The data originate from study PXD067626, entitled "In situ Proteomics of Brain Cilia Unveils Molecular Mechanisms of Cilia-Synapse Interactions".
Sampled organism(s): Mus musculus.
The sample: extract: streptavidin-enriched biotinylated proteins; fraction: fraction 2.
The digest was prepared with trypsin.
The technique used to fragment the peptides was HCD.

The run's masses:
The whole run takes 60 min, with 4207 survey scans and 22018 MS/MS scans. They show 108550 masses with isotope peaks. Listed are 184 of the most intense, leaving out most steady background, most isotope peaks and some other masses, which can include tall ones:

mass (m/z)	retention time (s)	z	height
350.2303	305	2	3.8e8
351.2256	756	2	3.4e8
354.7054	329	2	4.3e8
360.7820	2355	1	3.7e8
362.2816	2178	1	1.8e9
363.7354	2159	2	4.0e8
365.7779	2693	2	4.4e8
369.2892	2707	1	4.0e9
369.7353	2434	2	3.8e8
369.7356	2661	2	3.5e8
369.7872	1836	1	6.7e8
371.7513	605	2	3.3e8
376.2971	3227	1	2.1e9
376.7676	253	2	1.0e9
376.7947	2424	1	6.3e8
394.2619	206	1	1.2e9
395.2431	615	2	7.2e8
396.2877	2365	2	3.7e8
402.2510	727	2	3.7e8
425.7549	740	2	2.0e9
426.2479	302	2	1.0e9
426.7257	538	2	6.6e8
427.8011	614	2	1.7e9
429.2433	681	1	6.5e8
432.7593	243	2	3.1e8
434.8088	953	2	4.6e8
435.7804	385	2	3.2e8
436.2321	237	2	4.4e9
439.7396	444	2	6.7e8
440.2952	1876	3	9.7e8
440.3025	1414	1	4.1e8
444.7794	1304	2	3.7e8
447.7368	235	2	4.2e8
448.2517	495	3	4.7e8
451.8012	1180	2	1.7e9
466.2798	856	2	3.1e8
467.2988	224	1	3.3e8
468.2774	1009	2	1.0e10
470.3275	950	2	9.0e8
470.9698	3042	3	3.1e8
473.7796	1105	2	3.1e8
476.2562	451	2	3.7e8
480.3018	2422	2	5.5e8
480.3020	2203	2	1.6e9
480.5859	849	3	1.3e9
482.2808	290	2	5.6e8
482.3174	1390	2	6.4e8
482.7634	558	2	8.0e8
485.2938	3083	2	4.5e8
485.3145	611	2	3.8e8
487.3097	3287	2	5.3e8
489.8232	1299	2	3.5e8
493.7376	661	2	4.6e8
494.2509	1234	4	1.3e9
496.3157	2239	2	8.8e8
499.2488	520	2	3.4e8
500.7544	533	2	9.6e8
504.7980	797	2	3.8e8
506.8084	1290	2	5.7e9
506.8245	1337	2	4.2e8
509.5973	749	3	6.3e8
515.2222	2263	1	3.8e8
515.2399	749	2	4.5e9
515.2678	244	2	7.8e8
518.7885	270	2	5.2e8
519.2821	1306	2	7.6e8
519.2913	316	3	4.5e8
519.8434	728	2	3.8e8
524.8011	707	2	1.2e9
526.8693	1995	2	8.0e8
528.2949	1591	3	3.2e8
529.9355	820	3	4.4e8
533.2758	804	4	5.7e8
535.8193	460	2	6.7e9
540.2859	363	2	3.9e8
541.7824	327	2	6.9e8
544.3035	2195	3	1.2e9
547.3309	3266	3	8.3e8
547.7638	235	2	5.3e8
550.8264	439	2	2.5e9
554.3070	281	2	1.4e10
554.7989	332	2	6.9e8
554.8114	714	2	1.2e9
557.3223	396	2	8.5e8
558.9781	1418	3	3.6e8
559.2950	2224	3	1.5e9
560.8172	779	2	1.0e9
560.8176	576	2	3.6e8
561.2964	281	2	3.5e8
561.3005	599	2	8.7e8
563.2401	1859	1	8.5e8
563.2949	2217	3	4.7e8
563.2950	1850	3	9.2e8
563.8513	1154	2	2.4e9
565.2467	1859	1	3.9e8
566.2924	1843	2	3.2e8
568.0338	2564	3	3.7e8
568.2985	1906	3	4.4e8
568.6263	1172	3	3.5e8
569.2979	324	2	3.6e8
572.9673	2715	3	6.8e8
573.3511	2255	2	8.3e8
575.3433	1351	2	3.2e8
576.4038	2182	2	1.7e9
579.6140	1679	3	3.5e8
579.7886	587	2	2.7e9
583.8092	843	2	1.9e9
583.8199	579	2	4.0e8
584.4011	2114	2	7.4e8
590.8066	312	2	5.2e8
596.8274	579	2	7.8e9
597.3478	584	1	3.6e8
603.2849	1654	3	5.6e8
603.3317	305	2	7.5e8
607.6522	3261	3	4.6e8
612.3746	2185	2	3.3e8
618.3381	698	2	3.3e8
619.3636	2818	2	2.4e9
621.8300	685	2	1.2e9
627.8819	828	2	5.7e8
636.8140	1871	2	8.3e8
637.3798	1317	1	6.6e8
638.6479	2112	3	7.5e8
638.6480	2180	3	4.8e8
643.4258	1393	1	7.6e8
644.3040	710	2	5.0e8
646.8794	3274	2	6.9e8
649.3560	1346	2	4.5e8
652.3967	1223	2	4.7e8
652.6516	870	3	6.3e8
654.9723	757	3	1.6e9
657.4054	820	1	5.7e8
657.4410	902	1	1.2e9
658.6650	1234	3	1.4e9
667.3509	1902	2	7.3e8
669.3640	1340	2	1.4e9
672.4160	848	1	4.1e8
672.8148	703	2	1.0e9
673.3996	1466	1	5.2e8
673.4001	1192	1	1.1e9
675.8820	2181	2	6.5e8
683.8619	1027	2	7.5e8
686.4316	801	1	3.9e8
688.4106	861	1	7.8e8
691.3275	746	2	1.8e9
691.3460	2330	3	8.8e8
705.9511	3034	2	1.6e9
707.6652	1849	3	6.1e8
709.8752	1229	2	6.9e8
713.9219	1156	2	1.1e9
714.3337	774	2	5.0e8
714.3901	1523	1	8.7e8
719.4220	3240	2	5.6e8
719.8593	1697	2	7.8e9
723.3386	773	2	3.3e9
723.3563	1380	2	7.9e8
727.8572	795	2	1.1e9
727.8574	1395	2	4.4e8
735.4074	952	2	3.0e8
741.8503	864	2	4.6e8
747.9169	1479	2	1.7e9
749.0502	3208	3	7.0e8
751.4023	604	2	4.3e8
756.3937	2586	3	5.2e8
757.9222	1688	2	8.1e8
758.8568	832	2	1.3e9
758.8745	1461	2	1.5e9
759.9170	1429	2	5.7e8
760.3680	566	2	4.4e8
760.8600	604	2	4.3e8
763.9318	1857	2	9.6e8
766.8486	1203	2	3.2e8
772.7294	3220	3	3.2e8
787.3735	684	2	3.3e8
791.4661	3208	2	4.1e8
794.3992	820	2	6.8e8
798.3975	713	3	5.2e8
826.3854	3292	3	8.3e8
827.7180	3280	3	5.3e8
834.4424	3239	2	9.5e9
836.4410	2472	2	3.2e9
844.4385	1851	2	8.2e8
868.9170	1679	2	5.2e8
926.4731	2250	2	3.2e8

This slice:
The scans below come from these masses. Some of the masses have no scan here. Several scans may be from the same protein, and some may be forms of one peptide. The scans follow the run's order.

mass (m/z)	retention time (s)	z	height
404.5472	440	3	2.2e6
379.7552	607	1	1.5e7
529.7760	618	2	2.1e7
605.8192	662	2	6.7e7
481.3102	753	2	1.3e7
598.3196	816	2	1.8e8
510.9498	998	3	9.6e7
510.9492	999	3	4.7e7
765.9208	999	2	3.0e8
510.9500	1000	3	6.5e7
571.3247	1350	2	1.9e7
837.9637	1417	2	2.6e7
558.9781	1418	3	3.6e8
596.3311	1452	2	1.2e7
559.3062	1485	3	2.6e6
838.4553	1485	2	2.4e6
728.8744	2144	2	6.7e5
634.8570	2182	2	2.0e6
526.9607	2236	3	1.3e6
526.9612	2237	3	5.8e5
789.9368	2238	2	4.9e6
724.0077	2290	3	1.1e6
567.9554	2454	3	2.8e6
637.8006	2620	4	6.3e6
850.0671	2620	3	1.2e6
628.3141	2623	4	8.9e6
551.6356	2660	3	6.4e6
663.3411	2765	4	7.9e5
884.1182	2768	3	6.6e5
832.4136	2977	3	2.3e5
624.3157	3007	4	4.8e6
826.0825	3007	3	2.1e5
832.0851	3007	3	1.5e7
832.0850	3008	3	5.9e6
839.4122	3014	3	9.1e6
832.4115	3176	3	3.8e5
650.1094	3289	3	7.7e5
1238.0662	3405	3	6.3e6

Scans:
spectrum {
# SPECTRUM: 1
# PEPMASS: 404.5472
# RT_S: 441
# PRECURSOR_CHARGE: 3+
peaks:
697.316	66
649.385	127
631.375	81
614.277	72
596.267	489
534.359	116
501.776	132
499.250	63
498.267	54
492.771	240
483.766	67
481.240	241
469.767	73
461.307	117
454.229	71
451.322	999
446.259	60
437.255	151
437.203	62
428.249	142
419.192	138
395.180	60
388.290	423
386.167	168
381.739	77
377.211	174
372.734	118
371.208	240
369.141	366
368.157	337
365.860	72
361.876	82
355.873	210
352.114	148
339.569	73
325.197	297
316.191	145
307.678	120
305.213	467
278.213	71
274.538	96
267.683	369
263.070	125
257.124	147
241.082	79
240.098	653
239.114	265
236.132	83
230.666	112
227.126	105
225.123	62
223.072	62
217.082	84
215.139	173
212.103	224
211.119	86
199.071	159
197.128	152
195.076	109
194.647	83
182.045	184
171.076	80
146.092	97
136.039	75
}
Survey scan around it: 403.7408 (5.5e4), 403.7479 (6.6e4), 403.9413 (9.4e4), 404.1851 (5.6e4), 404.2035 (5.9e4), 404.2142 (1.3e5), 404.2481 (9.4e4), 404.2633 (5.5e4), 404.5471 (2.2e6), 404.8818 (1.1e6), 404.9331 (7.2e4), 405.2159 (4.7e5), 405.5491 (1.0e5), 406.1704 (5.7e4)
Best hit: QQEIDM[+15.9949]K[+304.2071]
Match confidence: 99%
Source protein: Unconventional myosin-VI (Myo6, Q64331)
What each peak is:
m/z 239.114: b2-H2O+
m/z 240.098: b2-NH3+
m/z 257.124: b2+
m/z 305.213: whole tag
m/z 368.157: b3-H2O+
m/z 369.141: b3-NH3+
m/z 386.167: b3+
m/z 451.322: y1+
m/z 481.240: b4-H2O+
m/z 499.250: b4+
m/z 534.359: y2-CH4SO+
m/z 596.267: b5-H2O+
m/z 614.277: b5+
m/z 649.385: y3-CH4SO+
m/z 697.316: b6-CH4SO+

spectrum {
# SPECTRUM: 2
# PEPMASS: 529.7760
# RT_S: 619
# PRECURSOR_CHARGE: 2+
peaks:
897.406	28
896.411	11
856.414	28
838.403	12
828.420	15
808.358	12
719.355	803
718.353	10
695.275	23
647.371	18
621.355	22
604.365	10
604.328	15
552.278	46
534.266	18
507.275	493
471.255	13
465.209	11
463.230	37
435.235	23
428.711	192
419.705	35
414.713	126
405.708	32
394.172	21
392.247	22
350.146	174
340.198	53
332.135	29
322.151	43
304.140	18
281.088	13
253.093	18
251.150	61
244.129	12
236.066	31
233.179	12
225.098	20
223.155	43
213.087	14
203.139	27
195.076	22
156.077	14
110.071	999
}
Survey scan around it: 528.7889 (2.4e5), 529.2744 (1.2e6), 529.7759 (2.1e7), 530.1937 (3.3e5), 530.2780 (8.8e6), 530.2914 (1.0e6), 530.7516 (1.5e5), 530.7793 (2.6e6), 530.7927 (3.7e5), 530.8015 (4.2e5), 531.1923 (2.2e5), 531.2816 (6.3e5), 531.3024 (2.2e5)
Best hit: [+304.2071]-SDPDHLA
Match confidence: 95%
Source protein: Unconventional myosin-VI (Myo6, Q64331)
What each peak is:
m/z 110.071: Imm-H
m/z 203.139: y2+
m/z 213.087: DP internal
m/z 223.155: HL-CO internal
m/z 225.098: DH-CO internal
m/z 251.150: HL internal
m/z 253.093: DH internal
m/z 340.198: y3+
m/z 350.146: PDH internal
m/z 392.247: b1+
m/z 419.705: b5-H2O++
m/z 428.711: b5++
m/z 463.230: PDHL internal
m/z 507.275: b2+
m/z 534.266: y5-H2O+
m/z 552.278: y5+
m/z 604.328: b3+
m/z 719.355: b4+
m/z 828.420: a5+
m/z 838.403: b5-H2O+
m/z 856.414: b5+

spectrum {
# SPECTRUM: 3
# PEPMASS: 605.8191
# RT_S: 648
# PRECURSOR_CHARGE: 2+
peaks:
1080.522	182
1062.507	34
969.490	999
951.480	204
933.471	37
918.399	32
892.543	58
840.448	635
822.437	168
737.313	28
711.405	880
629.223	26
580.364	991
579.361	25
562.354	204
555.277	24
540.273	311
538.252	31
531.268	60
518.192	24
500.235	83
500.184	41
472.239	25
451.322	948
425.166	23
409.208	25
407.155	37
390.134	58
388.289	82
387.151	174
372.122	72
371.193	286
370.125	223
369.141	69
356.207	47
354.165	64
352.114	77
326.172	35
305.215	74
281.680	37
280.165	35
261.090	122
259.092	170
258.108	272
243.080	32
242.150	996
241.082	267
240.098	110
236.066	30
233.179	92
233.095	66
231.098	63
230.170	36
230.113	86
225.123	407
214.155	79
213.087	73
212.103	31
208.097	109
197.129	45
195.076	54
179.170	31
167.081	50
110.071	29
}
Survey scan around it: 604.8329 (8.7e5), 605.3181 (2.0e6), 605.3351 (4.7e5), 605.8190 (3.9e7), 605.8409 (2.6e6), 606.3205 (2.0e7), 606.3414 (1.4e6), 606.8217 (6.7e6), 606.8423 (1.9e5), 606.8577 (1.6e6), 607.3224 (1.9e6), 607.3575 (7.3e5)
Best hit: IQEEMEK[+304.2071]
Match confidence: 98%
Source protein: Unconventional myosin-VI (Myo6, Q64331)
What each peak is:
m/z 214.155: a2+
m/z 225.123: b2-NH3+
m/z 230.113: QE-CO internal
m/z 231.098: EE-CO internal
m/z 233.095: EM-CO internal
m/z 240.098: QE-H2O internal
m/z 241.082: EE-H2O internal
m/z 242.150: b2+
m/z 243.080: EM-H2O internal
m/z 258.108: QE internal
m/z 259.092: EE internal
m/z 261.090: EM internal
m/z 305.215: whole tag
m/z 354.165: b3-NH3+
m/z 369.141: QEE-H2O internal
m/z 371.193: b3+
m/z 372.122: EEM-H2O internal
m/z 387.151: QEE internal
m/z 390.134: EEM internal
m/z 451.322: y1+
m/z 472.239: a4+
m/z 500.235: b4+
m/z 518.192: QEEM internal
m/z 540.273: y6-H2O++
m/z 562.354: y2-H2O+
m/z 580.364: y2+
m/z 711.405: y3+
m/z 822.437: y4-H2O+
m/z 840.448: y4+
m/z 951.480: y5-H2O+
m/z 969.490: y5+
m/z 1080.522: y6-NH3+

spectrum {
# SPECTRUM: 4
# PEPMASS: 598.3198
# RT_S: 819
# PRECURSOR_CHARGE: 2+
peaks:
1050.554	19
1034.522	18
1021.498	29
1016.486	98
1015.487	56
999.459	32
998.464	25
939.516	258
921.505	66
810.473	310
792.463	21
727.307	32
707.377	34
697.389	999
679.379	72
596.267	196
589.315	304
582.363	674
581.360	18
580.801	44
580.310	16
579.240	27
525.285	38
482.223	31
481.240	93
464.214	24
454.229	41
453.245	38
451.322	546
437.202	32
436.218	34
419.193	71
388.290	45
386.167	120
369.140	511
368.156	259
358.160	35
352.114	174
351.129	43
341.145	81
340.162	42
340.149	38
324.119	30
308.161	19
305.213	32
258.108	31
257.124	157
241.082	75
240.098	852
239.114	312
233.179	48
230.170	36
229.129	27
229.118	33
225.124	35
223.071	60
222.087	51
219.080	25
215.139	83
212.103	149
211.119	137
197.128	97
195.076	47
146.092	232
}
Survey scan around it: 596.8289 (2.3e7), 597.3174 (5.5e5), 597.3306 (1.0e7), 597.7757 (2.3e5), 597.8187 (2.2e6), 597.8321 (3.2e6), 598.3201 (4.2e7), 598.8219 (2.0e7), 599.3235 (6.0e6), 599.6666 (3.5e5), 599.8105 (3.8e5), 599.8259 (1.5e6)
Against scan 1, the neutral mass is about 15.99 Da lighter. Shared peaks include that scan's b2+, b3+ and y1+.
Best hit: QQEIDMK[+304.2071]
Match confidence: 99%
Source protein: Unconventional myosin-VI (Myo6, Q64331)
What each peak is:
m/z 229.118: ID internal
m/z 229.129: a2+
m/z 239.114: b2-H2O+
m/z 240.098: b2-NH3+
m/z 257.124: b2+
m/z 258.108: QE internal
m/z 305.213: whole tag
m/z 340.149: EID-H2O internal
m/z 358.160: EID internal
m/z 368.156: b3-H2O+
m/z 369.140: b3-NH3+
m/z 386.167: b3+
m/z 451.322: y1+
m/z 481.240: b4-H2O+
m/z 482.223: b4-NH3+
m/z 525.285: y6-H2O++
m/z 582.363: y2+
m/z 589.315: precursor-H2O++
m/z 596.267: b5-H2O+
m/z 679.379: y3-H2O+
m/z 697.389: y3+
m/z 727.307: b6-H2O+
m/z 792.463: y4-H2O+
m/z 810.473: y4+
m/z 921.505: y5-H2O+
m/z 939.516: y5+
m/z 1050.554: y6-NH3+

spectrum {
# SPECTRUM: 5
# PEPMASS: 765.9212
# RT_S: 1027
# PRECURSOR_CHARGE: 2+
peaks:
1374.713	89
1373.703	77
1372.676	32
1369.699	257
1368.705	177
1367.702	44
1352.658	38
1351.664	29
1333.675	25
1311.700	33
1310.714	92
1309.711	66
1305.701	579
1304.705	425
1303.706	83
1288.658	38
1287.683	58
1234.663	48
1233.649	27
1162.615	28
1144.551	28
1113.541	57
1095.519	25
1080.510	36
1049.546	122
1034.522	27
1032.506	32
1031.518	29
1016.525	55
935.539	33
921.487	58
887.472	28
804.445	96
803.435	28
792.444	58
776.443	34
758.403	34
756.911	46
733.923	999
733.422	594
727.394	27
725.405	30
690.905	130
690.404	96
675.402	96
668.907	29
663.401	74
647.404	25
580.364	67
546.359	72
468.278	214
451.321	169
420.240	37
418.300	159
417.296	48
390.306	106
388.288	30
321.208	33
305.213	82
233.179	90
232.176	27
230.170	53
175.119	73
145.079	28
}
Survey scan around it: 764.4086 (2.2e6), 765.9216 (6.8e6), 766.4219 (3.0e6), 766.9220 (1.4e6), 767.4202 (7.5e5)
Best hit: [+304.2071]-IQEEM[+15.9949]EK[+304.2071]
Match confidence: 99%
Source protein: Unconventional myosin-VI (Myo6, Q64331)
What each peak is:
m/z 305.213: whole tag
m/z 390.306: a1+
m/z 418.300: b1+
m/z 451.321: y1+
m/z 546.359: b2+
m/z 580.364: y2+
m/z 647.404: a3+
m/z 663.401: y3-CH4SO+
m/z 675.402: b3+
m/z 727.394: y3+
m/z 733.923: precursor-CH4SO++
m/z 756.911: precursor-H2O++
m/z 792.444: y4-CH4SO+
m/z 804.445: b4+
m/z 921.487: y5-CH4SO+
m/z 1016.525: b6-CH4SO+
m/z 1049.546: y6-CH4SO+
m/z 1113.541: y6+

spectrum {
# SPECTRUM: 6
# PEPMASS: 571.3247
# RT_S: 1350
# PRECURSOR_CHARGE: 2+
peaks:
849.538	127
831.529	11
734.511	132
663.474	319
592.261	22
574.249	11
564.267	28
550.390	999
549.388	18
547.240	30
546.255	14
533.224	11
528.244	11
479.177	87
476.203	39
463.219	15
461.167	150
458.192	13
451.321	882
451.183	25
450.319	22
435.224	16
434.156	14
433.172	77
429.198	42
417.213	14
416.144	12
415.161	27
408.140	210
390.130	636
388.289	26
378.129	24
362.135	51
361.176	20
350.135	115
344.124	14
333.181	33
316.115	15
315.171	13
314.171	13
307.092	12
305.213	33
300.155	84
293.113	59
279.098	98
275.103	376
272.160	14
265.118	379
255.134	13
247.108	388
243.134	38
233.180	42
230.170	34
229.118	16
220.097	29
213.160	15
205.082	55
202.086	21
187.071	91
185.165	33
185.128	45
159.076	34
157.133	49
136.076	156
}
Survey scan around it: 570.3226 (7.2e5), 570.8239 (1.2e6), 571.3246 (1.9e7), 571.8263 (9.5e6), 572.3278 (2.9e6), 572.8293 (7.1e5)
Best hit: EYDALVK[+304.2071]
Match confidence: 98%
Source protein: Unconventional myosin-VI (Myo6, Q64331)
What each peak is:
m/z 136.076: Imm-Y
m/z 157.133: AL-CO internal
m/z 159.076: DA-CO internal
m/z 185.128: AL internal
m/z 185.165: LV-CO internal
m/z 187.071: DA internal
m/z 213.160: LV internal
m/z 265.118: a2+
m/z 275.103: b2-H2O+
m/z 279.098: YD internal
m/z 293.113: b2+
m/z 300.155: DAL internal
m/z 305.213: whole tag
m/z 350.135: YDA internal
m/z 390.130: b3-H2O+
m/z 408.140: b3+
m/z 451.183: a4+
m/z 451.321: y1+
m/z 461.167: b4-H2O+
m/z 463.219: YDAL internal
m/z 479.177: b4+
m/z 550.390: y2+
m/z 564.267: a5+
m/z 574.249: b5-H2O+
m/z 592.261: b5+
m/z 663.474: y3+
m/z 734.511: y4+
m/z 831.529: y5-H2O+
m/z 849.538: y5+

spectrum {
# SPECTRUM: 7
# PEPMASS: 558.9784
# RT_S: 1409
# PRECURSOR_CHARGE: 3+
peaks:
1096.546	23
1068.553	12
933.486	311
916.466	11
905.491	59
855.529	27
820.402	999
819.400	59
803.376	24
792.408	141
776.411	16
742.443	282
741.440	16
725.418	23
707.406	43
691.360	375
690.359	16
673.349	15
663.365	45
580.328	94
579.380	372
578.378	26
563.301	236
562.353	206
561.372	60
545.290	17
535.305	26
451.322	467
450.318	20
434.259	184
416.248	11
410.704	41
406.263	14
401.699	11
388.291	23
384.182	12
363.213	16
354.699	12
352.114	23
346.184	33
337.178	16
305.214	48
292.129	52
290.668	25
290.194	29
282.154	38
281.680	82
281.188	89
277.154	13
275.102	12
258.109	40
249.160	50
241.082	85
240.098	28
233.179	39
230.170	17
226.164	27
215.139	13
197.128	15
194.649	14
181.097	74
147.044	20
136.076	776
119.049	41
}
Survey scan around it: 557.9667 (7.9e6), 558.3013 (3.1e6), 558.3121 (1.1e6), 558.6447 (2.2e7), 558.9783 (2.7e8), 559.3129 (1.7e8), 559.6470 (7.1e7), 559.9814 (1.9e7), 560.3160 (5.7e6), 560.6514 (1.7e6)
Best hit: [+304.2071]-EEQELYQK[+304.2071]
Match confidence: 99%
Source protein: Unconventional myosin-VI (Myo6, Q64331)
What each peak is:
m/z 136.076: Imm-Y
m/z 226.164: y1++
m/z 240.098: EQ-H2O internal
m/z 249.160: LY-CO internal
m/z 258.109: EQ internal
m/z 277.154: LY internal
m/z 281.680: y2-NH3++
m/z 290.194: y2++
m/z 292.129: YQ internal
m/z 305.214: whole tag
m/z 363.213: y3-NH3++
m/z 406.263: a1+
m/z 434.259: b1+
m/z 451.322: y1+
m/z 535.305: a2+
m/z 545.290: b2-H2O+
m/z 561.372: y2-H2O+
m/z 562.353: y2-NH3+
m/z 563.301: b2+
m/z 579.380: y2+
m/z 663.365: a3+
m/z 673.349: b3-H2O+
m/z 691.360: b3+
m/z 725.418: y3-NH3+
m/z 742.443: y3+
m/z 792.408: a4+
m/z 803.376: b4-NH3+
m/z 820.402: b4+
m/z 855.529: y4+
m/z 905.491: a5+
m/z 916.466: b5-NH3+
m/z 933.486: b5+
m/z 1068.553: a6+
m/z 1096.546: b6+

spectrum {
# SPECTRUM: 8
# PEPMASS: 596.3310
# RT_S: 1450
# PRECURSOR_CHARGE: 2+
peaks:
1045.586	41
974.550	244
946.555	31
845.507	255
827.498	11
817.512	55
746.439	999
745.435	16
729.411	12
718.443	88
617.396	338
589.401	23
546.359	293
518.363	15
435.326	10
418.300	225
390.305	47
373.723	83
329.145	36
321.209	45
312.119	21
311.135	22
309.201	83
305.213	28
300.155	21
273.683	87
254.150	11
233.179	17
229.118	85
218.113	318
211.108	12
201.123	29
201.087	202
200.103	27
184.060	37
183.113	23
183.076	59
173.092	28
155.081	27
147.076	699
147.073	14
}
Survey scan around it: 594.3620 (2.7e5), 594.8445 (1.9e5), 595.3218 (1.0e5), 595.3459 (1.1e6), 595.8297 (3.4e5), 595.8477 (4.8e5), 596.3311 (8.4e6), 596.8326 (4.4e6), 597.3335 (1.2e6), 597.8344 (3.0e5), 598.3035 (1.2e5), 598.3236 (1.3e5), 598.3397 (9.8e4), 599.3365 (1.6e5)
Best hit: [+304.2071]-IQAEVEAQ
Match confidence: 99%
Source protein: Unconventional myosin-VI (Myo6, Q64331)
What each peak is:
m/z 147.076: y1+
m/z 200.103: y2-H2O+
m/z 201.087: y2-NH3+
m/z 201.123: EV-CO internal
m/z 211.108: EV-H2O internal
m/z 218.113: y2+
m/z 229.118: EV internal
m/z 300.155: AEV internal
m/z 305.213: whole tag
m/z 329.145: y3-H2O+
m/z 390.305: a1+
m/z 418.300: b1+
m/z 518.363: a2+
m/z 546.359: b2+
m/z 589.401: a3+
m/z 617.396: b3+
m/z 718.443: a4+
m/z 729.411: b4-NH3+
m/z 746.439: b4+
m/z 817.512: a5+
m/z 827.498: b5-H2O+
m/z 845.507: b5+
m/z 946.555: a6+
m/z 974.550: b6+
m/z 1045.586: b7+

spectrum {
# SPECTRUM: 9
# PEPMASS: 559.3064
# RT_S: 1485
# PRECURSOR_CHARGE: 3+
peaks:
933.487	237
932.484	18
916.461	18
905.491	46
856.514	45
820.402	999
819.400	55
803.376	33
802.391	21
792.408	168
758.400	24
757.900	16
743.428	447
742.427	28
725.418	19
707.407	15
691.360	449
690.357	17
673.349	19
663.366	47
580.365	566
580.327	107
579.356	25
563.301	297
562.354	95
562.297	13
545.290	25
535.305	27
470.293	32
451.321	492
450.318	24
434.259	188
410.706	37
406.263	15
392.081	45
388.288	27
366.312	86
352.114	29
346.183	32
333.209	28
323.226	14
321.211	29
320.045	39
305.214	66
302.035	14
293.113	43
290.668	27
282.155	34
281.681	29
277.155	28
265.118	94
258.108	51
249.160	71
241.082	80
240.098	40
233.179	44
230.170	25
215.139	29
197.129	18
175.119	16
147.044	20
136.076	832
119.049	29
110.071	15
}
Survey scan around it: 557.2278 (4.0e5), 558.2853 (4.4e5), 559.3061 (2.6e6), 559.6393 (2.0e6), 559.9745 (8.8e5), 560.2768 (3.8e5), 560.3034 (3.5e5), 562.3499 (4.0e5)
Against scan 7, the neutral mass is about 0.98 Da heavier. Recurring here: that scan's b1+, b2+, b3+, b4+, b5+ and y1+. Moved by the same mass: that scan's y2+ to 580.365, y3+ to 743.428, y4+ to 856.514.
Best hit: [+304.2071]-EEQELYQ[+0.9840]K[+304.2071]
Match confidence: 99%
Source protein: Unconventional myosin-VI (Myo6, Q64331)
What each peak is:
m/z 136.076: Imm-Y
m/z 240.098: EQ-H2O internal
m/z 249.160: LY-CO internal
m/z 258.108: EQ internal
m/z 265.118: YQ[+0.9840]-CO internal
m/z 277.155: LY internal
m/z 293.113: YQ[+0.9840] internal
m/z 305.214: whole tag
m/z 406.263: a1+
m/z 434.259: b1+
m/z 451.321: y1+
m/z 535.305: a2+
m/z 545.290: b2-H2O+
m/z 562.354: y2-H2O+
m/z 563.301: b2+
m/z 580.365: y2+
m/z 663.366: a3+
m/z 673.349: b3-H2O+
m/z 691.360: b3+
m/z 725.418: y3-H2O+
m/z 743.428: y3+
m/z 792.408: a4+
m/z 802.391: b4-H2O+
m/z 803.376: b4-NH3+
m/z 820.402: b4+
m/z 856.514: y4+
m/z 905.491: a5+
m/z 916.461: b5-NH3+
m/z 933.487: b5+

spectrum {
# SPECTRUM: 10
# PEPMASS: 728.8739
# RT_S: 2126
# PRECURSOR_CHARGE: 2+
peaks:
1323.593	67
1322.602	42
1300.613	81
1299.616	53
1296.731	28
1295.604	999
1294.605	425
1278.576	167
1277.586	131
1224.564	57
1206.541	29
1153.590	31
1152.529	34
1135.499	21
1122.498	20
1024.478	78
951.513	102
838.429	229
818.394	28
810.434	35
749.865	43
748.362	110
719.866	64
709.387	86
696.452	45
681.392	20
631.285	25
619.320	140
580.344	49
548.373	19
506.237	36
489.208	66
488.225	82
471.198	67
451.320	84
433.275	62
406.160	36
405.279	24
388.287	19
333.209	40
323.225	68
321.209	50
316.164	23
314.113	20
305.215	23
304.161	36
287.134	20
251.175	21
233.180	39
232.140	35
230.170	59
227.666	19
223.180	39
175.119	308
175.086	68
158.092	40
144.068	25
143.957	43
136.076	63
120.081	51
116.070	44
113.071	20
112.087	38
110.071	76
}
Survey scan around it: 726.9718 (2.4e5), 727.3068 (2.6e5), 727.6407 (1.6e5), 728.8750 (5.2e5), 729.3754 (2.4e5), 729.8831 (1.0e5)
Best hit: [+304.2071]-QFEEIW[+15.9949]ER
Match confidence: 90%
Source protein: Unconventional myosin-VI (Myo6, Q64331)
What each peak is:
m/z 112.087: Imm-R-NH3
m/z 120.081: Imm-F
m/z 158.092: y1-NH3+
m/z 175.119: y1+
m/z 287.134: y2-NH3+
m/z 304.161: y2+
m/z 305.215: whole tag
m/z 405.279: a1+
m/z 406.160: FEE internal
m/z 433.275: b1+
m/z 488.225: y3-H2O+
m/z 489.208: y3-NH3+
m/z 506.237: y3+
m/z 580.344: b2+
m/z 619.320: y4+
m/z 681.392: a3+
m/z 709.387: b3+
m/z 719.866: precursor-H2O++
m/z 748.362: y5+
m/z 810.434: a4+
m/z 838.429: b4+
m/z 951.513: b5+
m/z 1024.478: y7+
m/z 1153.590: b6+

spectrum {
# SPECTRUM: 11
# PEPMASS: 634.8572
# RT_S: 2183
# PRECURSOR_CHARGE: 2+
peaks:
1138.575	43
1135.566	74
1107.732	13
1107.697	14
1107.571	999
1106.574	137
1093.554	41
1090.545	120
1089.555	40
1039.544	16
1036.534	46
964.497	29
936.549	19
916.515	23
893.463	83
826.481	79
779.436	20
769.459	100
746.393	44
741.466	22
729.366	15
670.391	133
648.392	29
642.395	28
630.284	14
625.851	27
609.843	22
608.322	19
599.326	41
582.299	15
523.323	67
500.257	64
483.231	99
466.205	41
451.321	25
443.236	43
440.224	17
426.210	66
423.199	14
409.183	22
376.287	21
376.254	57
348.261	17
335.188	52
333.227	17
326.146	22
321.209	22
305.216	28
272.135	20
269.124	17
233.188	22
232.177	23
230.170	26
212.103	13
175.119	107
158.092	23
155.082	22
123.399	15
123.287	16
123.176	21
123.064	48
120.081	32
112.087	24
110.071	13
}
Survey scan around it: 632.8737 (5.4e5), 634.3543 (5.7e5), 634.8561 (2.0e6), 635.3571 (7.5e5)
Best hit: [+304.2071]-AFFVGPGNR
Match confidence: 99%
Source protein: Fumarylacetoacetase (Fah, P35505)
What each peak is:
m/z 112.087: Imm-R-NH3
m/z 120.081: Imm-F
m/z 158.092: y1-NH3+
m/z 175.119: y1+
m/z 212.103: GPG internal
m/z 269.124: PGN internal
m/z 272.135: y2-NH3+
m/z 305.216: whole tag
m/z 326.146: GPGN internal
m/z 348.261: a1+
m/z 376.254: b1+
m/z 426.210: y4-NH3+
m/z 443.236: y4+
m/z 483.231: y5-NH3+
m/z 500.257: y5+
m/z 523.323: b2+
m/z 582.299: y6-NH3+
m/z 599.326: y6+
m/z 625.851: precursor-H2O++
m/z 642.395: a3+
m/z 670.391: b3+
m/z 729.366: y7-NH3+
m/z 741.466: a4+
m/z 746.393: y7+
m/z 769.459: b4+
m/z 826.481: b5+
m/z 893.463: y8+

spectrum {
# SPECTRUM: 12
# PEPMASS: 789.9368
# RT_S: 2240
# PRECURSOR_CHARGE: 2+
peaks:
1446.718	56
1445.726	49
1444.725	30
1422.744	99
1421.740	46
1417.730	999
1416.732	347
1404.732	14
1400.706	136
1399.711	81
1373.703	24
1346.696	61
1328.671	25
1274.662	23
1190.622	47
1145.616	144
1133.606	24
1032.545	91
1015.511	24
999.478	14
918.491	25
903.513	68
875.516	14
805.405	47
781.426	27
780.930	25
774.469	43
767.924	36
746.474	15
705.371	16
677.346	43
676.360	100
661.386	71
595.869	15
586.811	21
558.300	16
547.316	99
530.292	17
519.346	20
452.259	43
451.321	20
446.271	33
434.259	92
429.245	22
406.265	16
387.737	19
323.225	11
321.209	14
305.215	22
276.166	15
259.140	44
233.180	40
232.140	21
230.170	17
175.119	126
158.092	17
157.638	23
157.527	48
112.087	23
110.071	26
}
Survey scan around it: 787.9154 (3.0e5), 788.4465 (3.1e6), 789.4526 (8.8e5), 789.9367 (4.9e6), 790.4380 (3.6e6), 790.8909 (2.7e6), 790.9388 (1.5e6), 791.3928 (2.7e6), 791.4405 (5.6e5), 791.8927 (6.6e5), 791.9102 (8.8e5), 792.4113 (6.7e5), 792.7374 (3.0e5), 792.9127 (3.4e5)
Best hit: [+304.2071]-ELNLEETGLTR
Match confidence: 99%
Source protein: Unconventional myosin-VI (Myo6, Q64331)
What each peak is:
m/z 112.087: Imm-R-NH3
m/z 158.092: y1-NH3+
m/z 175.119: y1+
m/z 259.140: y2-NH3+
m/z 276.166: y2+
m/z 305.215: whole tag
m/z 406.265: a1+
m/z 429.245: y4-NH3+
m/z 434.259: b1+
m/z 446.271: y4+
m/z 519.346: a2+
m/z 530.292: y5-NH3+
m/z 547.316: y5+
m/z 661.386: b3+
m/z 676.360: y6+
m/z 746.474: a4+
m/z 774.469: b4+
m/z 780.930: precursor-H2O++
m/z 781.426: precursor-NH3++
m/z 805.405: y7+
m/z 875.516: a5+
m/z 903.513: b5+
m/z 918.491: y8+
m/z 1015.511: b6-NH3+
m/z 1032.545: b6+
m/z 1133.606: b7+
m/z 1145.616: y10+
m/z 1190.622: b8+
m/z 1404.732: b10+

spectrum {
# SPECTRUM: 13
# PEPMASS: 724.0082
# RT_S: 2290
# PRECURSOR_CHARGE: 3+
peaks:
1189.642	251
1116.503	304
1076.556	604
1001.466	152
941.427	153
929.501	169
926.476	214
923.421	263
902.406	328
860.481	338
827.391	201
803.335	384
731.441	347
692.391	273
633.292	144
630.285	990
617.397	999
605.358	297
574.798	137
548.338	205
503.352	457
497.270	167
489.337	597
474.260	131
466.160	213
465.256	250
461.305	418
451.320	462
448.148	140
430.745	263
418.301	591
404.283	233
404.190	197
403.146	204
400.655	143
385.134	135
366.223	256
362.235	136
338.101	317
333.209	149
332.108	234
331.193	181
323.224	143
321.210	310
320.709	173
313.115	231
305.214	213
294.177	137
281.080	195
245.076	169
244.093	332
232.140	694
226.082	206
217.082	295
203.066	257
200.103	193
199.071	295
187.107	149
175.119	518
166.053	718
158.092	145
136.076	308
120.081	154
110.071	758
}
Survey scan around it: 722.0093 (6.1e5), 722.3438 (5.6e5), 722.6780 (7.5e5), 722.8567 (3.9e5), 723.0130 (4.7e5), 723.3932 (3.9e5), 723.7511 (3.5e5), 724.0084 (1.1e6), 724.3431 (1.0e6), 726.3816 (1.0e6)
Best hit: [+304.2071]-IAQNESELISDEAQGDM[+15.9949]
Match confidence: 99%
Source protein: Unconventional myosin-VI (Myo6, Q64331)
What each peak is:
m/z 166.053: y1+
m/z 217.082: y2-CH4SO+
m/z 281.080: y2+
m/z 305.214: whole tag
m/z 332.108: SDE internal
m/z 338.101: y3+
m/z 403.146: SDEA internal
m/z 418.301: b1+
m/z 448.148: y4-H2O+
m/z 466.160: y4+
m/z 489.337: b2+
m/z 617.397: b3+
m/z 731.441: b4+
m/z 860.481: b5+
m/z 929.501: b6-H2O+
m/z 1076.556: b7+
m/z 1189.642: b8+

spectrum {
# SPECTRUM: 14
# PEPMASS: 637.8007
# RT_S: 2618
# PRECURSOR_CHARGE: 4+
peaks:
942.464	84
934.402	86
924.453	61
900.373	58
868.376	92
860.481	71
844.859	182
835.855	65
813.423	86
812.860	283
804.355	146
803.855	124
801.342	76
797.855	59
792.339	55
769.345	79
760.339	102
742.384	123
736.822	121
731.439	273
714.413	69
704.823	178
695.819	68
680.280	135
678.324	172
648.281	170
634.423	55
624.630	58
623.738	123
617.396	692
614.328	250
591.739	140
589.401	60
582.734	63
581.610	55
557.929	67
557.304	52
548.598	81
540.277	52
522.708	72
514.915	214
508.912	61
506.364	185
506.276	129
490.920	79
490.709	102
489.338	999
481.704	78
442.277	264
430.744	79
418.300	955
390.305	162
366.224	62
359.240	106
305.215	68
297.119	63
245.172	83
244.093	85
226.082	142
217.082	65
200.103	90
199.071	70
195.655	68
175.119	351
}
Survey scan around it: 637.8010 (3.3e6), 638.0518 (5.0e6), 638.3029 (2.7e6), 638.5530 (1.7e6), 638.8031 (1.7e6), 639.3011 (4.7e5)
Compared with scan 13, the neutral mass is about 378.17 Da heavier. Shared peaks include that scan's b1+, b2+, b3+, b4+ and b5+.
Best hit: [+304.2071]-IAQNESELISDEAQGDM[+15.9949]ALR with a calcium ion in place of two protons (+37.947 Da); the site is not settled
Match confidence: 90%
Source protein: Unconventional myosin-VI (Myo6, Q64331)
What each peak is:
m/z 175.119: y1+
m/z 199.071: ES-H2O internal
m/z 200.103: AQ internal
m/z 217.082: ES internal
m/z 226.082: NE-H2O internal
m/z 244.093: NE internal
m/z 305.215: whole tag
m/z 359.240: y3+
m/z 390.305: a1+
m/z 418.300: b1+
m/z 442.277: y4-CH4SO+
m/z 489.338: b2+
m/z 506.276: y4+
m/z 557.304: y5-CH4SO+
m/z 589.401: a3+
m/z 591.739: y11-CH4SO++
m/z 614.328: y6-CH4SO+
m/z 617.396: b3+
m/z 623.738: y11++
m/z 648.281: y12-CH4SO++
m/z 678.324: y6+
m/z 680.280: y12++
m/z 704.823: y13-CH4SO++
m/z 714.413: b4-NH3+
m/z 731.439: b4+
m/z 736.822: y13++
m/z 742.384: y7-CH4SO+
m/z 769.345: y14-CH4SO++
m/z 792.339: y14-H2O++
m/z 801.342: y14++
m/z 812.860: y15-CH4SO++
m/z 813.423: y8-CH4SO+
m/z 835.855: y15-H2O++
m/z 844.859: y15++
m/z 860.481: b5+
m/z 900.373: y16-H2O++
m/z 942.464: y9-CH4SO+

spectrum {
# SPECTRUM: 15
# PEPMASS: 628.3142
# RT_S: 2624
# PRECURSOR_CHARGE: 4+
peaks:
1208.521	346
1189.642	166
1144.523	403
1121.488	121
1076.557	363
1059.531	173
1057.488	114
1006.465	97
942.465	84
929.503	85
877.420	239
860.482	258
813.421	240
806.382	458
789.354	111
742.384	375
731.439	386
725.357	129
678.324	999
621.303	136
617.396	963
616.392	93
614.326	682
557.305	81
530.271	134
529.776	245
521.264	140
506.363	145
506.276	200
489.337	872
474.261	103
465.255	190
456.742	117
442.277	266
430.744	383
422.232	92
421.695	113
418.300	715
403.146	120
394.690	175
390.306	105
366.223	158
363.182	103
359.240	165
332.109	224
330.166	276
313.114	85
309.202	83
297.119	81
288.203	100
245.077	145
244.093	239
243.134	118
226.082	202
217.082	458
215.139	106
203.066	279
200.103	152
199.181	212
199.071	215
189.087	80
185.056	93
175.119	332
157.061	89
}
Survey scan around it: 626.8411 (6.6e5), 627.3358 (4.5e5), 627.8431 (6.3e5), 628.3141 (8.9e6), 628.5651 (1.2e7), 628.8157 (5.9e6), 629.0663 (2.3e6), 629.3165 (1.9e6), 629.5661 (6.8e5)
Relative to scan 14, the neutral mass is about 37.95 Da lighter. The peaks in common include that scan's b2+, b3+, b4+, b5+, y1+, y3+, y4+ and y6+.
Best hit: [+304.2071]-IAQNESELISDEAQGDM[+15.9949]ALR
Match confidence: 99%
Source protein: Unconventional myosin-VI (Myo6, Q64331)
What each peak is:
m/z 175.119: y1+
m/z 185.056: SD-H2O internal
m/z 189.087: ES-CO internal
m/z 199.071: ES-H2O internal
m/z 200.103: AQ internal
m/z 203.066: SD internal
m/z 215.139: EL-CO internal
m/z 217.082: ES internal
m/z 226.082: NE-H2O internal
m/z 243.134: EL internal
m/z 244.093: NE internal
m/z 245.077: DE internal
m/z 288.203: y2+
m/z 330.166: SEL internal
m/z 332.109: SDE internal
m/z 359.240: y3+
m/z 390.306: a1+
m/z 394.690: y7-H2O++
m/z 403.146: SDEA internal
m/z 418.300: b1+
m/z 442.277: y4-CH4SO+
m/z 489.337: b2+
m/z 506.276: y4+
m/z 557.305: y5-CH4SO+
m/z 614.326: y6-CH4SO+
m/z 617.396: b3+
m/z 621.303: y5+
m/z 678.324: y6+
m/z 731.439: b4+
m/z 742.384: y7-CH4SO+
m/z 789.354: y7-NH3+
m/z 806.382: y7+
m/z 813.421: y8-CH4SO+
m/z 860.482: b5+
m/z 877.420: y8+
m/z 929.503: b6-H2O+
m/z 942.465: y9-CH4SO+
m/z 1006.465: y9+
m/z 1057.488: y10-CH4SO+
m/z 1059.531: b7-NH3+
m/z 1076.557: b7+
m/z 1121.488: y10+
m/z 1144.523: y11-CH4SO+
m/z 1189.642: b8+
m/z 1208.521: y11+

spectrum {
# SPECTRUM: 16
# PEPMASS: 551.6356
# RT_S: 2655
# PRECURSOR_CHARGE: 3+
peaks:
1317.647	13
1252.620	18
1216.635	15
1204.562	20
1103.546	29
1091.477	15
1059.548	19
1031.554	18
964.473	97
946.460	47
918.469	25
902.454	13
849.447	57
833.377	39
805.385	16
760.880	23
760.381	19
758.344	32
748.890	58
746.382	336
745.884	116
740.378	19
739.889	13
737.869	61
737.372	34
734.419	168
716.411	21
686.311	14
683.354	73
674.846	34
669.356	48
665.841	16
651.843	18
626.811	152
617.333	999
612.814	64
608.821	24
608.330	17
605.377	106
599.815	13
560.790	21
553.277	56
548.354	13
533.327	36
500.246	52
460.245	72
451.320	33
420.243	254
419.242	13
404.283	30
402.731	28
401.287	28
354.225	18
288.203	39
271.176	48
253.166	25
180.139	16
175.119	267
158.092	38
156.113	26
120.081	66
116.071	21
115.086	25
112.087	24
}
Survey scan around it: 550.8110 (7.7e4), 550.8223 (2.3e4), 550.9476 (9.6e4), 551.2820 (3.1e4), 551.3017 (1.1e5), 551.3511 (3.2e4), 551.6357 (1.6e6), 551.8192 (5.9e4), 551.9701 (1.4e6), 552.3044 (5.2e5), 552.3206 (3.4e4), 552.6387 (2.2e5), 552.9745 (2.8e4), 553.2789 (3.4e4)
Best hit: [+304.2071]-N[+0.9840]LRDDEGFIIR
Match confidence: 99%
Source protein: Unconventional myosin-VI (Myo6, Q64331)
What each peak is:
m/z 112.087: Imm-R-NH3
m/z 120.081: Imm-F
m/z 158.092: y1-NH3+
m/z 175.119: y1+
m/z 271.176: y2-NH3+
m/z 288.203: y2+
m/z 401.287: y3+
m/z 402.731: b4++
m/z 420.243: b1+
m/z 460.245: b5++
m/z 500.246: LRDD internal
m/z 533.327: b2+
m/z 548.354: y4+
m/z 553.277: b7++
m/z 560.790: y9++
m/z 605.377: y5+
m/z 608.330: y10-H2O++
m/z 608.821: y10-NH3++
m/z 617.333: y10++
m/z 626.811: b8++
m/z 683.354: b9++
m/z 716.411: y6-H2O+
m/z 734.419: y6+
m/z 739.889: b10++
m/z 849.447: y7+
m/z 902.454: b5-NH3+
m/z 946.460: y8-H2O+
m/z 964.473: y8+
m/z 1103.546: y9-NH3+
m/z 1216.635: y10-NH3+
m/z 1252.620: b8+

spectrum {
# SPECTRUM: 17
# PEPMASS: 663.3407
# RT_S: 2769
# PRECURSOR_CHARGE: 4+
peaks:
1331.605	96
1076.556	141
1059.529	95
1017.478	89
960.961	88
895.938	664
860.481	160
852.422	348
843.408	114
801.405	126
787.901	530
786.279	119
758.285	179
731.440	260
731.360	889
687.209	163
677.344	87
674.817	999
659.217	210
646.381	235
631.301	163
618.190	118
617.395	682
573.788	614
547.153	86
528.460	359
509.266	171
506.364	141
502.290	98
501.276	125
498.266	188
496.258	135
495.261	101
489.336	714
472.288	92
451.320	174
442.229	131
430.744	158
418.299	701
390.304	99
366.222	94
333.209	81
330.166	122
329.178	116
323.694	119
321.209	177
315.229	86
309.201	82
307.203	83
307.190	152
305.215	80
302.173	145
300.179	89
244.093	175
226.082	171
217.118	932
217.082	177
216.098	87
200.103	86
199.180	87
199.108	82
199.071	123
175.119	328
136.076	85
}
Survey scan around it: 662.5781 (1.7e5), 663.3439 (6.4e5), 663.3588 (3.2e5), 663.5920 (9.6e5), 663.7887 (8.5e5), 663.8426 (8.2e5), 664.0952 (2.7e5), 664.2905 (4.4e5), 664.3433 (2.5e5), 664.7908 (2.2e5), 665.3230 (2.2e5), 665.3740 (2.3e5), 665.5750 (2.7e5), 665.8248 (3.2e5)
Against scan 15, the neutral mass is about 140.11 Da heavier. Recurring here: scan 15's b1+, b2+, b3+, b4+, b5+, b7+ and y1+. Shifted by that mass: that scan's y4+ to 646.381 (y5+ here).
Best hit: [+304.2071]-IAQNESELISDEAQGDMALRR
Match confidence: 99%
Source protein: Unconventional myosin-VI (Myo6, Q64331)
What each peak is:
m/z 175.119: y1+
m/z 199.071: ES-H2O internal
m/z 200.103: AQ internal
m/z 216.098: NE-CO internal
m/z 217.082: ES internal
m/z 226.082: NE-H2O internal
m/z 244.093: NE internal
m/z 305.215: whole tag
m/z 323.694: y5++
m/z 330.166: SEL internal
m/z 390.304: a1+
m/z 418.299: b1+
m/z 489.336: b2+
m/z 509.266: y9++
m/z 573.788: y10++
m/z 617.395: b3+
m/z 631.301: y11++
m/z 646.381: y5+
m/z 674.817: y12++
m/z 731.360: y13++
m/z 731.440: b4+
m/z 787.901: y14++
m/z 801.405: y7-NH3+
m/z 852.422: y15++
m/z 860.481: b5+
m/z 895.938: y16++
m/z 1017.478: y18++
m/z 1059.529: b7-NH3+
m/z 1076.556: b7+
m/z 1331.605: y12-NH3+

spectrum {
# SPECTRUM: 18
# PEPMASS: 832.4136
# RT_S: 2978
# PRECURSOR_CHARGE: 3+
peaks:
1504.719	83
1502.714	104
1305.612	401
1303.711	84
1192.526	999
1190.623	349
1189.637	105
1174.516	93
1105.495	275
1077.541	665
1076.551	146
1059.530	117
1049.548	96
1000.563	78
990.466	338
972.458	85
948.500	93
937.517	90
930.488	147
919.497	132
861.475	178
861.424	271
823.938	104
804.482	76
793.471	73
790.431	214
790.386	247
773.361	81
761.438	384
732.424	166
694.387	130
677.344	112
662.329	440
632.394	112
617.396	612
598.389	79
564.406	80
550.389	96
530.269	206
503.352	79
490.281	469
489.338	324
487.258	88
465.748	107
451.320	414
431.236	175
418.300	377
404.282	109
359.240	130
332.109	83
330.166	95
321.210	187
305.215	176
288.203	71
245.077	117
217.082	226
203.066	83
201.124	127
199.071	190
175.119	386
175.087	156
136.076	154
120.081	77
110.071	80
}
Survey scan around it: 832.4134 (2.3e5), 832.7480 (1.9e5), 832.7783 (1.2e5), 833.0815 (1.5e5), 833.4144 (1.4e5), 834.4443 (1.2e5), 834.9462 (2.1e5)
Relative to scan 15, this peptide measures about 15.01 Da lighter. The peaks in common include scan 15's b1+, b2+, b3+, y1+, y2+ and y3+.
Best hit: [+304.2071]-IAQN[+0.9840]ESELISDEAQGDMALR
Match confidence: 98%
Source protein: Unconventional myosin-VI (Myo6, Q64331)
What each peak is:
m/z 175.119: y1+
m/z 199.071: ES-H2O internal
m/z 201.124: IS internal
m/z 203.066: SD internal
m/z 217.082: ES internal
m/z 245.077: N[+0.9840]E internal
m/z 288.203: y2+
m/z 305.215: whole tag
m/z 330.166: SEL internal
m/z 332.109: N[+0.9840]ES internal
m/z 359.240: y3+
m/z 418.300: b1+
m/z 489.338: b2+
m/z 490.281: y4+
m/z 617.396: b3+
m/z 662.329: y6+
m/z 732.424: b4+
m/z 773.361: y7-NH3+
m/z 790.386: y7+
m/z 861.424: y8+
m/z 930.488: b6-H2O+
m/z 948.500: b6+
m/z 972.458: y9-H2O+
m/z 990.466: y9+
m/z 1049.548: a7+
m/z 1059.530: b7-H2O+
m/z 1077.541: b7+
m/z 1105.495: y10+
m/z 1174.516: y11-H2O+
m/z 1190.623: b8+
m/z 1192.526: y11+
m/z 1303.711: b9+
m/z 1305.612: y12+

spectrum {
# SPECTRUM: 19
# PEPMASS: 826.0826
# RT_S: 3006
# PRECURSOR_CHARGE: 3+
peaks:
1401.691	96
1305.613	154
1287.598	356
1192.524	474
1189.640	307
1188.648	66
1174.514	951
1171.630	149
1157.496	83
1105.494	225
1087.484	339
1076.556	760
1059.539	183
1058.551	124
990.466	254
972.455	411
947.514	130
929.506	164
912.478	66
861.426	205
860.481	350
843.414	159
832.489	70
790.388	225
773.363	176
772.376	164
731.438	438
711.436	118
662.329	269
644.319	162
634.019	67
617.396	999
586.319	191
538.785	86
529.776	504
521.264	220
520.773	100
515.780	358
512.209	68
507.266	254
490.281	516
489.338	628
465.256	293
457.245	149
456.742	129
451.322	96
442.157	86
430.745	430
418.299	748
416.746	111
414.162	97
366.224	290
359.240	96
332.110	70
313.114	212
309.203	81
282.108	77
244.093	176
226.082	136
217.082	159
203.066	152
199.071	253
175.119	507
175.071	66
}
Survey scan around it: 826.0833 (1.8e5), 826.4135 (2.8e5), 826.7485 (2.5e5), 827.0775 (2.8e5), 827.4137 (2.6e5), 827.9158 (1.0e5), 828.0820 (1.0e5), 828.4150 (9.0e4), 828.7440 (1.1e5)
Best hit: unassigned

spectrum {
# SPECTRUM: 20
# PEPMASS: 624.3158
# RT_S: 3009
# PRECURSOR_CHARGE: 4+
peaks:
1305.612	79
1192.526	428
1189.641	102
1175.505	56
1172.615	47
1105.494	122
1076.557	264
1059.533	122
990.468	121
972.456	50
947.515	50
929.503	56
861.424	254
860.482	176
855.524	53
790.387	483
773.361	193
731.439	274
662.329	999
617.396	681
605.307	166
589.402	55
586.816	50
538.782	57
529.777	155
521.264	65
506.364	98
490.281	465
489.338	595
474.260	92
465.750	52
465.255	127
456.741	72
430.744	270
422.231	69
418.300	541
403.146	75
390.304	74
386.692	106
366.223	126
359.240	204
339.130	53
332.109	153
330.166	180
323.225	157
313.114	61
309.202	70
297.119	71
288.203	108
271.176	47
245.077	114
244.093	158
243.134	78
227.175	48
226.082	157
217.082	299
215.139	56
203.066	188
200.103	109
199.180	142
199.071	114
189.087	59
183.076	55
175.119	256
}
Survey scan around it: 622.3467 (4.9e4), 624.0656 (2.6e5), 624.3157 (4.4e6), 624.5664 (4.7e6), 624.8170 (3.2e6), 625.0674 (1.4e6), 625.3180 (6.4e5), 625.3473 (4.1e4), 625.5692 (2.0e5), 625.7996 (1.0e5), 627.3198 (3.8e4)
Compared with scan 18, this peptide measures about 0.98 Da lighter. Shared peaks include that scan's y4+, y6+, y7+, y8+, y9+, y10+, y11+ and y12+. Moved by the same mass: that scan's b4+ to 731.439, b6+ to 947.515, b7+ to 1076.557, b8+ to 1189.641.
Best hit: [+304.2071]-IAQNESELISDEAQGDMALR
Match confidence: 99%
Source protein: Unconventional myosin-VI (Myo6, Q64331)
What each peak is:
m/z 175.119: y1+
m/z 189.087: ES-CO internal
m/z 199.071: ES-H2O internal
m/z 199.180: LI-CO internal
m/z 200.103: AQ internal
m/z 203.066: SD internal
m/z 215.139: EL-CO internal
m/z 217.082: ES internal
m/z 226.082: NE-H2O internal
m/z 227.175: LI internal
m/z 243.134: EL internal
m/z 244.093: NE internal
m/z 245.077: DE internal
m/z 271.176: y2-NH3+
m/z 288.203: y2+
m/z 330.166: SEL internal
m/z 332.109: SDE internal
m/z 359.240: y3+
m/z 386.692: y7-H2O++
m/z 390.304: a1+
m/z 403.146: SDEA internal
m/z 418.300: b1+
m/z 489.338: b2+
m/z 490.281: y4+
m/z 589.402: a3+
m/z 605.307: y5+
m/z 617.396: b3+
m/z 662.329: y6+
m/z 731.439: b4+
m/z 773.361: y7-NH3+
m/z 790.387: y7+
m/z 860.482: b5+
m/z 861.424: y8+
m/z 929.503: b6-H2O+
m/z 947.515: b6+
m/z 972.456: y9-H2O+
m/z 990.468: y9+
m/z 1059.533: b7-NH3+
m/z 1076.557: b7+
m/z 1105.494: y10+
m/z 1172.615: b8-NH3+
m/z 1175.505: y11-NH3+
m/z 1189.641: b8+
m/z 1192.526: y11+
m/z 1305.612: y12+

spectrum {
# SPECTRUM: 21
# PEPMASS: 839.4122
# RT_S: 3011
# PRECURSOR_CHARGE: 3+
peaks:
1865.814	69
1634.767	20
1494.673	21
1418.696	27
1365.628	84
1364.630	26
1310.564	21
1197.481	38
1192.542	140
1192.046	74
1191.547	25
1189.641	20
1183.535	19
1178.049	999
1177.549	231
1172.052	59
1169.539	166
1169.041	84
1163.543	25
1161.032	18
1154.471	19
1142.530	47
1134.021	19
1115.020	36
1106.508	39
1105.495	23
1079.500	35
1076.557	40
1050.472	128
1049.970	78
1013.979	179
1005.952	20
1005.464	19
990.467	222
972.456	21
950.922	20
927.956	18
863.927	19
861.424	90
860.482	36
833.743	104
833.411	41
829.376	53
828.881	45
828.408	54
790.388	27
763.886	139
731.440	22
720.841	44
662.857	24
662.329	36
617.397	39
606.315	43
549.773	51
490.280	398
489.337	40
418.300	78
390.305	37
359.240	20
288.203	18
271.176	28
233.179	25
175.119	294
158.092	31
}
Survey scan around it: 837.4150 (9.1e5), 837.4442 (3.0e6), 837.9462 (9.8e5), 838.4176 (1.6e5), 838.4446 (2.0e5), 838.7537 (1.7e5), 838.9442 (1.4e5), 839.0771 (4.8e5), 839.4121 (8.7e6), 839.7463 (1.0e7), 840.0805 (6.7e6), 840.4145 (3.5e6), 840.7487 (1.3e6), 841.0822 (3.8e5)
Best hit: unidentified

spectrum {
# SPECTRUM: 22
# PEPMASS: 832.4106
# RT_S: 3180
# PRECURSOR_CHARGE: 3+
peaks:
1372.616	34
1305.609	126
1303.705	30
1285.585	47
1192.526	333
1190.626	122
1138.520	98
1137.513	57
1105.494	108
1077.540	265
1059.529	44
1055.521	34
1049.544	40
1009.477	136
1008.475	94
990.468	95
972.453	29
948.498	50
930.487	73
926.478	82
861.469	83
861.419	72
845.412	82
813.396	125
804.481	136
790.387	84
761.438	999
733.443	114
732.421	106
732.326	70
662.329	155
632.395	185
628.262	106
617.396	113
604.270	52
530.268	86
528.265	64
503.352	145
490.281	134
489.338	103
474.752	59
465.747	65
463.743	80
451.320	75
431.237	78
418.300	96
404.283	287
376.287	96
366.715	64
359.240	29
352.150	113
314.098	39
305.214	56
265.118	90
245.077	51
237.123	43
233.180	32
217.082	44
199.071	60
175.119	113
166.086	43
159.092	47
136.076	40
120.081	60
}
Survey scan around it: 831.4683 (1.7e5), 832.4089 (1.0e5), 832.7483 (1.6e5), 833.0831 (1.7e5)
Same precursor as scan 18, but 3 min later. Shared peaks include scan 18's y4+, y6+, y7+, y8+, y9+, y10+, y11+ and y12+.
Best hit: [+304.2071]-IAQN[+0.9840]ESELISDEAQGDMALR
Match confidence: 98%
Source protein: Unconventional myosin-VI (Myo6, Q64331)
What each peak is:
m/z 175.119: y1+
m/z 305.214: whole tag
m/z 359.240: y3+
m/z 418.300: b1+
m/z 489.338: b2+
m/z 490.281: y4+
m/z 617.396: b3+
m/z 662.329: y6+
m/z 732.421: b4+
m/z 790.387: y7+
m/z 861.419: y8+
m/z 861.469: b5+
m/z 930.487: b6-H2O+
m/z 948.498: b6+
m/z 972.453: y9-H2O+
m/z 990.468: y9+
m/z 1049.544: a7+
m/z 1059.529: b7-H2O+
m/z 1077.540: b7+
m/z 1105.494: y10+
m/z 1190.626: b8+
m/z 1192.526: y11+
m/z 1303.705: b9+
m/z 1305.609: y12+

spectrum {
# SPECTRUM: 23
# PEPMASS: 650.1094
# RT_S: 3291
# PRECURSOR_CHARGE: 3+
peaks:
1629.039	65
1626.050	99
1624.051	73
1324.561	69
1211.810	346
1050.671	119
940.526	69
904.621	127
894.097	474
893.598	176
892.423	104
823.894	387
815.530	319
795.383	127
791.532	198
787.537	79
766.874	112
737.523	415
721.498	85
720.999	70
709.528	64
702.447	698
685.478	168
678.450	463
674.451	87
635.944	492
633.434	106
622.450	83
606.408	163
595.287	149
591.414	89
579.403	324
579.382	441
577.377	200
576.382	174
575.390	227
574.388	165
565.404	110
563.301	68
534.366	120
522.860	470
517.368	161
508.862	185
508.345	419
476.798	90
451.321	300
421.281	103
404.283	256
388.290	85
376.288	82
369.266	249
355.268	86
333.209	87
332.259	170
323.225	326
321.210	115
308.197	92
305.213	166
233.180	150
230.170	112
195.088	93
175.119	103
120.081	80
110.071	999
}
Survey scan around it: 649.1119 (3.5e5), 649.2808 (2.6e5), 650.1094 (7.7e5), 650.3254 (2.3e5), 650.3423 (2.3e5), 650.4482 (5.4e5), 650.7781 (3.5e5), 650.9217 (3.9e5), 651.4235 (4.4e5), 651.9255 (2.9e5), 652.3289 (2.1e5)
Best hit: [+304.2071]-K[+304.2071]PPILLVAGK[+304.2071]
Match confidence: 99%
Source protein: Unconventional myosin-VI (Myo6, Q64331)
What each peak is:
m/z 308.197: PPI internal
m/z 369.266: b1++
m/z 421.281: PPIL internal
m/z 451.321: y1+
m/z 508.345: y2+
m/z 522.860: b4++
m/z 534.366: PPILL internal
m/z 579.382: y3+
m/z 579.403: b5++
m/z 606.408: y9++
m/z 633.434: PPILLV internal
m/z 635.944: b6++
m/z 678.450: y4+
m/z 685.478: b7++
m/z 709.528: a1+
m/z 720.999: b8++
m/z 721.498: b8++ isotope
m/z 737.523: b1+
m/z 791.532: y5+
m/z 904.621: y6+
m/z 1211.810: y9+

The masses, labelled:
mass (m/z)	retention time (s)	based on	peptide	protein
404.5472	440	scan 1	QQEIDM[+15.9949]K[+304.2071]	Myo6
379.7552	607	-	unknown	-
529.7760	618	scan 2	[+304.2071]-SDPDHLA	Myo6
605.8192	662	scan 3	IQEEMEK[+304.2071]	Myo6
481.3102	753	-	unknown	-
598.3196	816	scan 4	QQEIDMK[+304.2071]	Myo6
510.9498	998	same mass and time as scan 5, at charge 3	[+304.2071]-IQEEM[+15.9949]EK[+304.2071]	Myo6
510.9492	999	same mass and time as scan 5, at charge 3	[+304.2071]-IQEEM[+15.9949]EK[+304.2071]	Myo6
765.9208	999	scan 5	[+304.2071]-IQEEM[+15.9949]EK[+304.2071]	Myo6
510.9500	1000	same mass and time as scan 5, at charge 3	[+304.2071]-IQEEM[+15.9949]EK[+304.2071]	Myo6
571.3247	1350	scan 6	EYDALVK[+304.2071]	Myo6
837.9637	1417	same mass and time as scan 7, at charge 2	[+304.2071]-EEQELYQK[+304.2071]	Myo6
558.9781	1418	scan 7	[+304.2071]-EEQELYQK[+304.2071]	Myo6
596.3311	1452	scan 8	[+304.2071]-IQAEVEAQ	Myo6
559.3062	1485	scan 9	[+304.2071]-EEQELYQ[+0.9840]K[+304.2071]	Myo6
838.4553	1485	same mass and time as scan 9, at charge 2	[+304.2071]-EEQELYQ[+0.9840]K[+304.2071]	Myo6
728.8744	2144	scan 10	[+304.2071]-QFEEIW[+15.9949]ER	Myo6
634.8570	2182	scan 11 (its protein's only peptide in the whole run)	[+304.2071]-AFFVGPGNR	Fah (rests on one peptide)
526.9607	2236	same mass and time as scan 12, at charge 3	[+304.2071]-ELNLEETGLTR	Myo6
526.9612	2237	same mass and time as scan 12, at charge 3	[+304.2071]-ELNLEETGLTR	Myo6
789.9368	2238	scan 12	[+304.2071]-ELNLEETGLTR	Myo6
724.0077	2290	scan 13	[+304.2071]-IAQNESELISDEAQGDM[+15.9949]	Myo6
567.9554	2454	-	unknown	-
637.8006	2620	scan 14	[+304.2071]-IAQNESELISDEAQGDM[+15.9949]ALR plus a calcium ion in place of two protons (+37.947 Da), site not determined	Myo6
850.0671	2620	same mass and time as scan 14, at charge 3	[+304.2071]-IAQNESELISDEAQGDM[+15.9949]ALR with a calcium ion in place of two protons (+37.947 Da); the site is not settled	Myo6
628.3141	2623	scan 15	[+304.2071]-IAQNESELISDEAQGDM[+15.9949]ALR	Myo6
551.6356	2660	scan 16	[+304.2071]-N[+0.9840]LRDDEGFIIR	Myo6
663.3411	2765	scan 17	[+304.2071]-IAQNESELISDEAQGDMALRR	Myo6
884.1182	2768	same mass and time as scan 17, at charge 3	[+304.2071]-IAQNESELISDEAQGDMALRR	Myo6
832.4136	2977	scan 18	[+304.2071]-IAQN[+0.9840]ESELISDEAQGDMALR	Myo6
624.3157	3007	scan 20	[+304.2071]-IAQNESELISDEAQGDMALR	Myo6
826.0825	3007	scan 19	unknown	-
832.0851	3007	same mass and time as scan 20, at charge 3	[+304.2071]-IAQNESELISDEAQGDMALR	Myo6
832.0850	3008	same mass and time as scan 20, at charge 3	[+304.2071]-IAQNESELISDEAQGDMALR	Myo6
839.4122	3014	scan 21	unknown	-
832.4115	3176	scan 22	[+304.2071]-IAQN[+0.9840]ESELISDEAQGDMALR	Myo6
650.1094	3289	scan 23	[+304.2071]-K[+304.2071]PPILLVAGK[+304.2071]	Myo6
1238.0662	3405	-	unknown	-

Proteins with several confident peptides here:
- Scans 1, 2, 3, 4, 5, 6, 7, 8, 9, 10, 12, 13, 14, 15, 16, 17, 18, 20, 22 and 23: 13 peptides of Unconventional myosin-VI (Myo6, Q64331). These scans cover residues 491-498, 570-580, 772-778, 898-904, 929-935, 981-988, 1016-1036, 1136-1142, 1189-1198, 1205-1215 and 1225-1232 of its 1262 residues.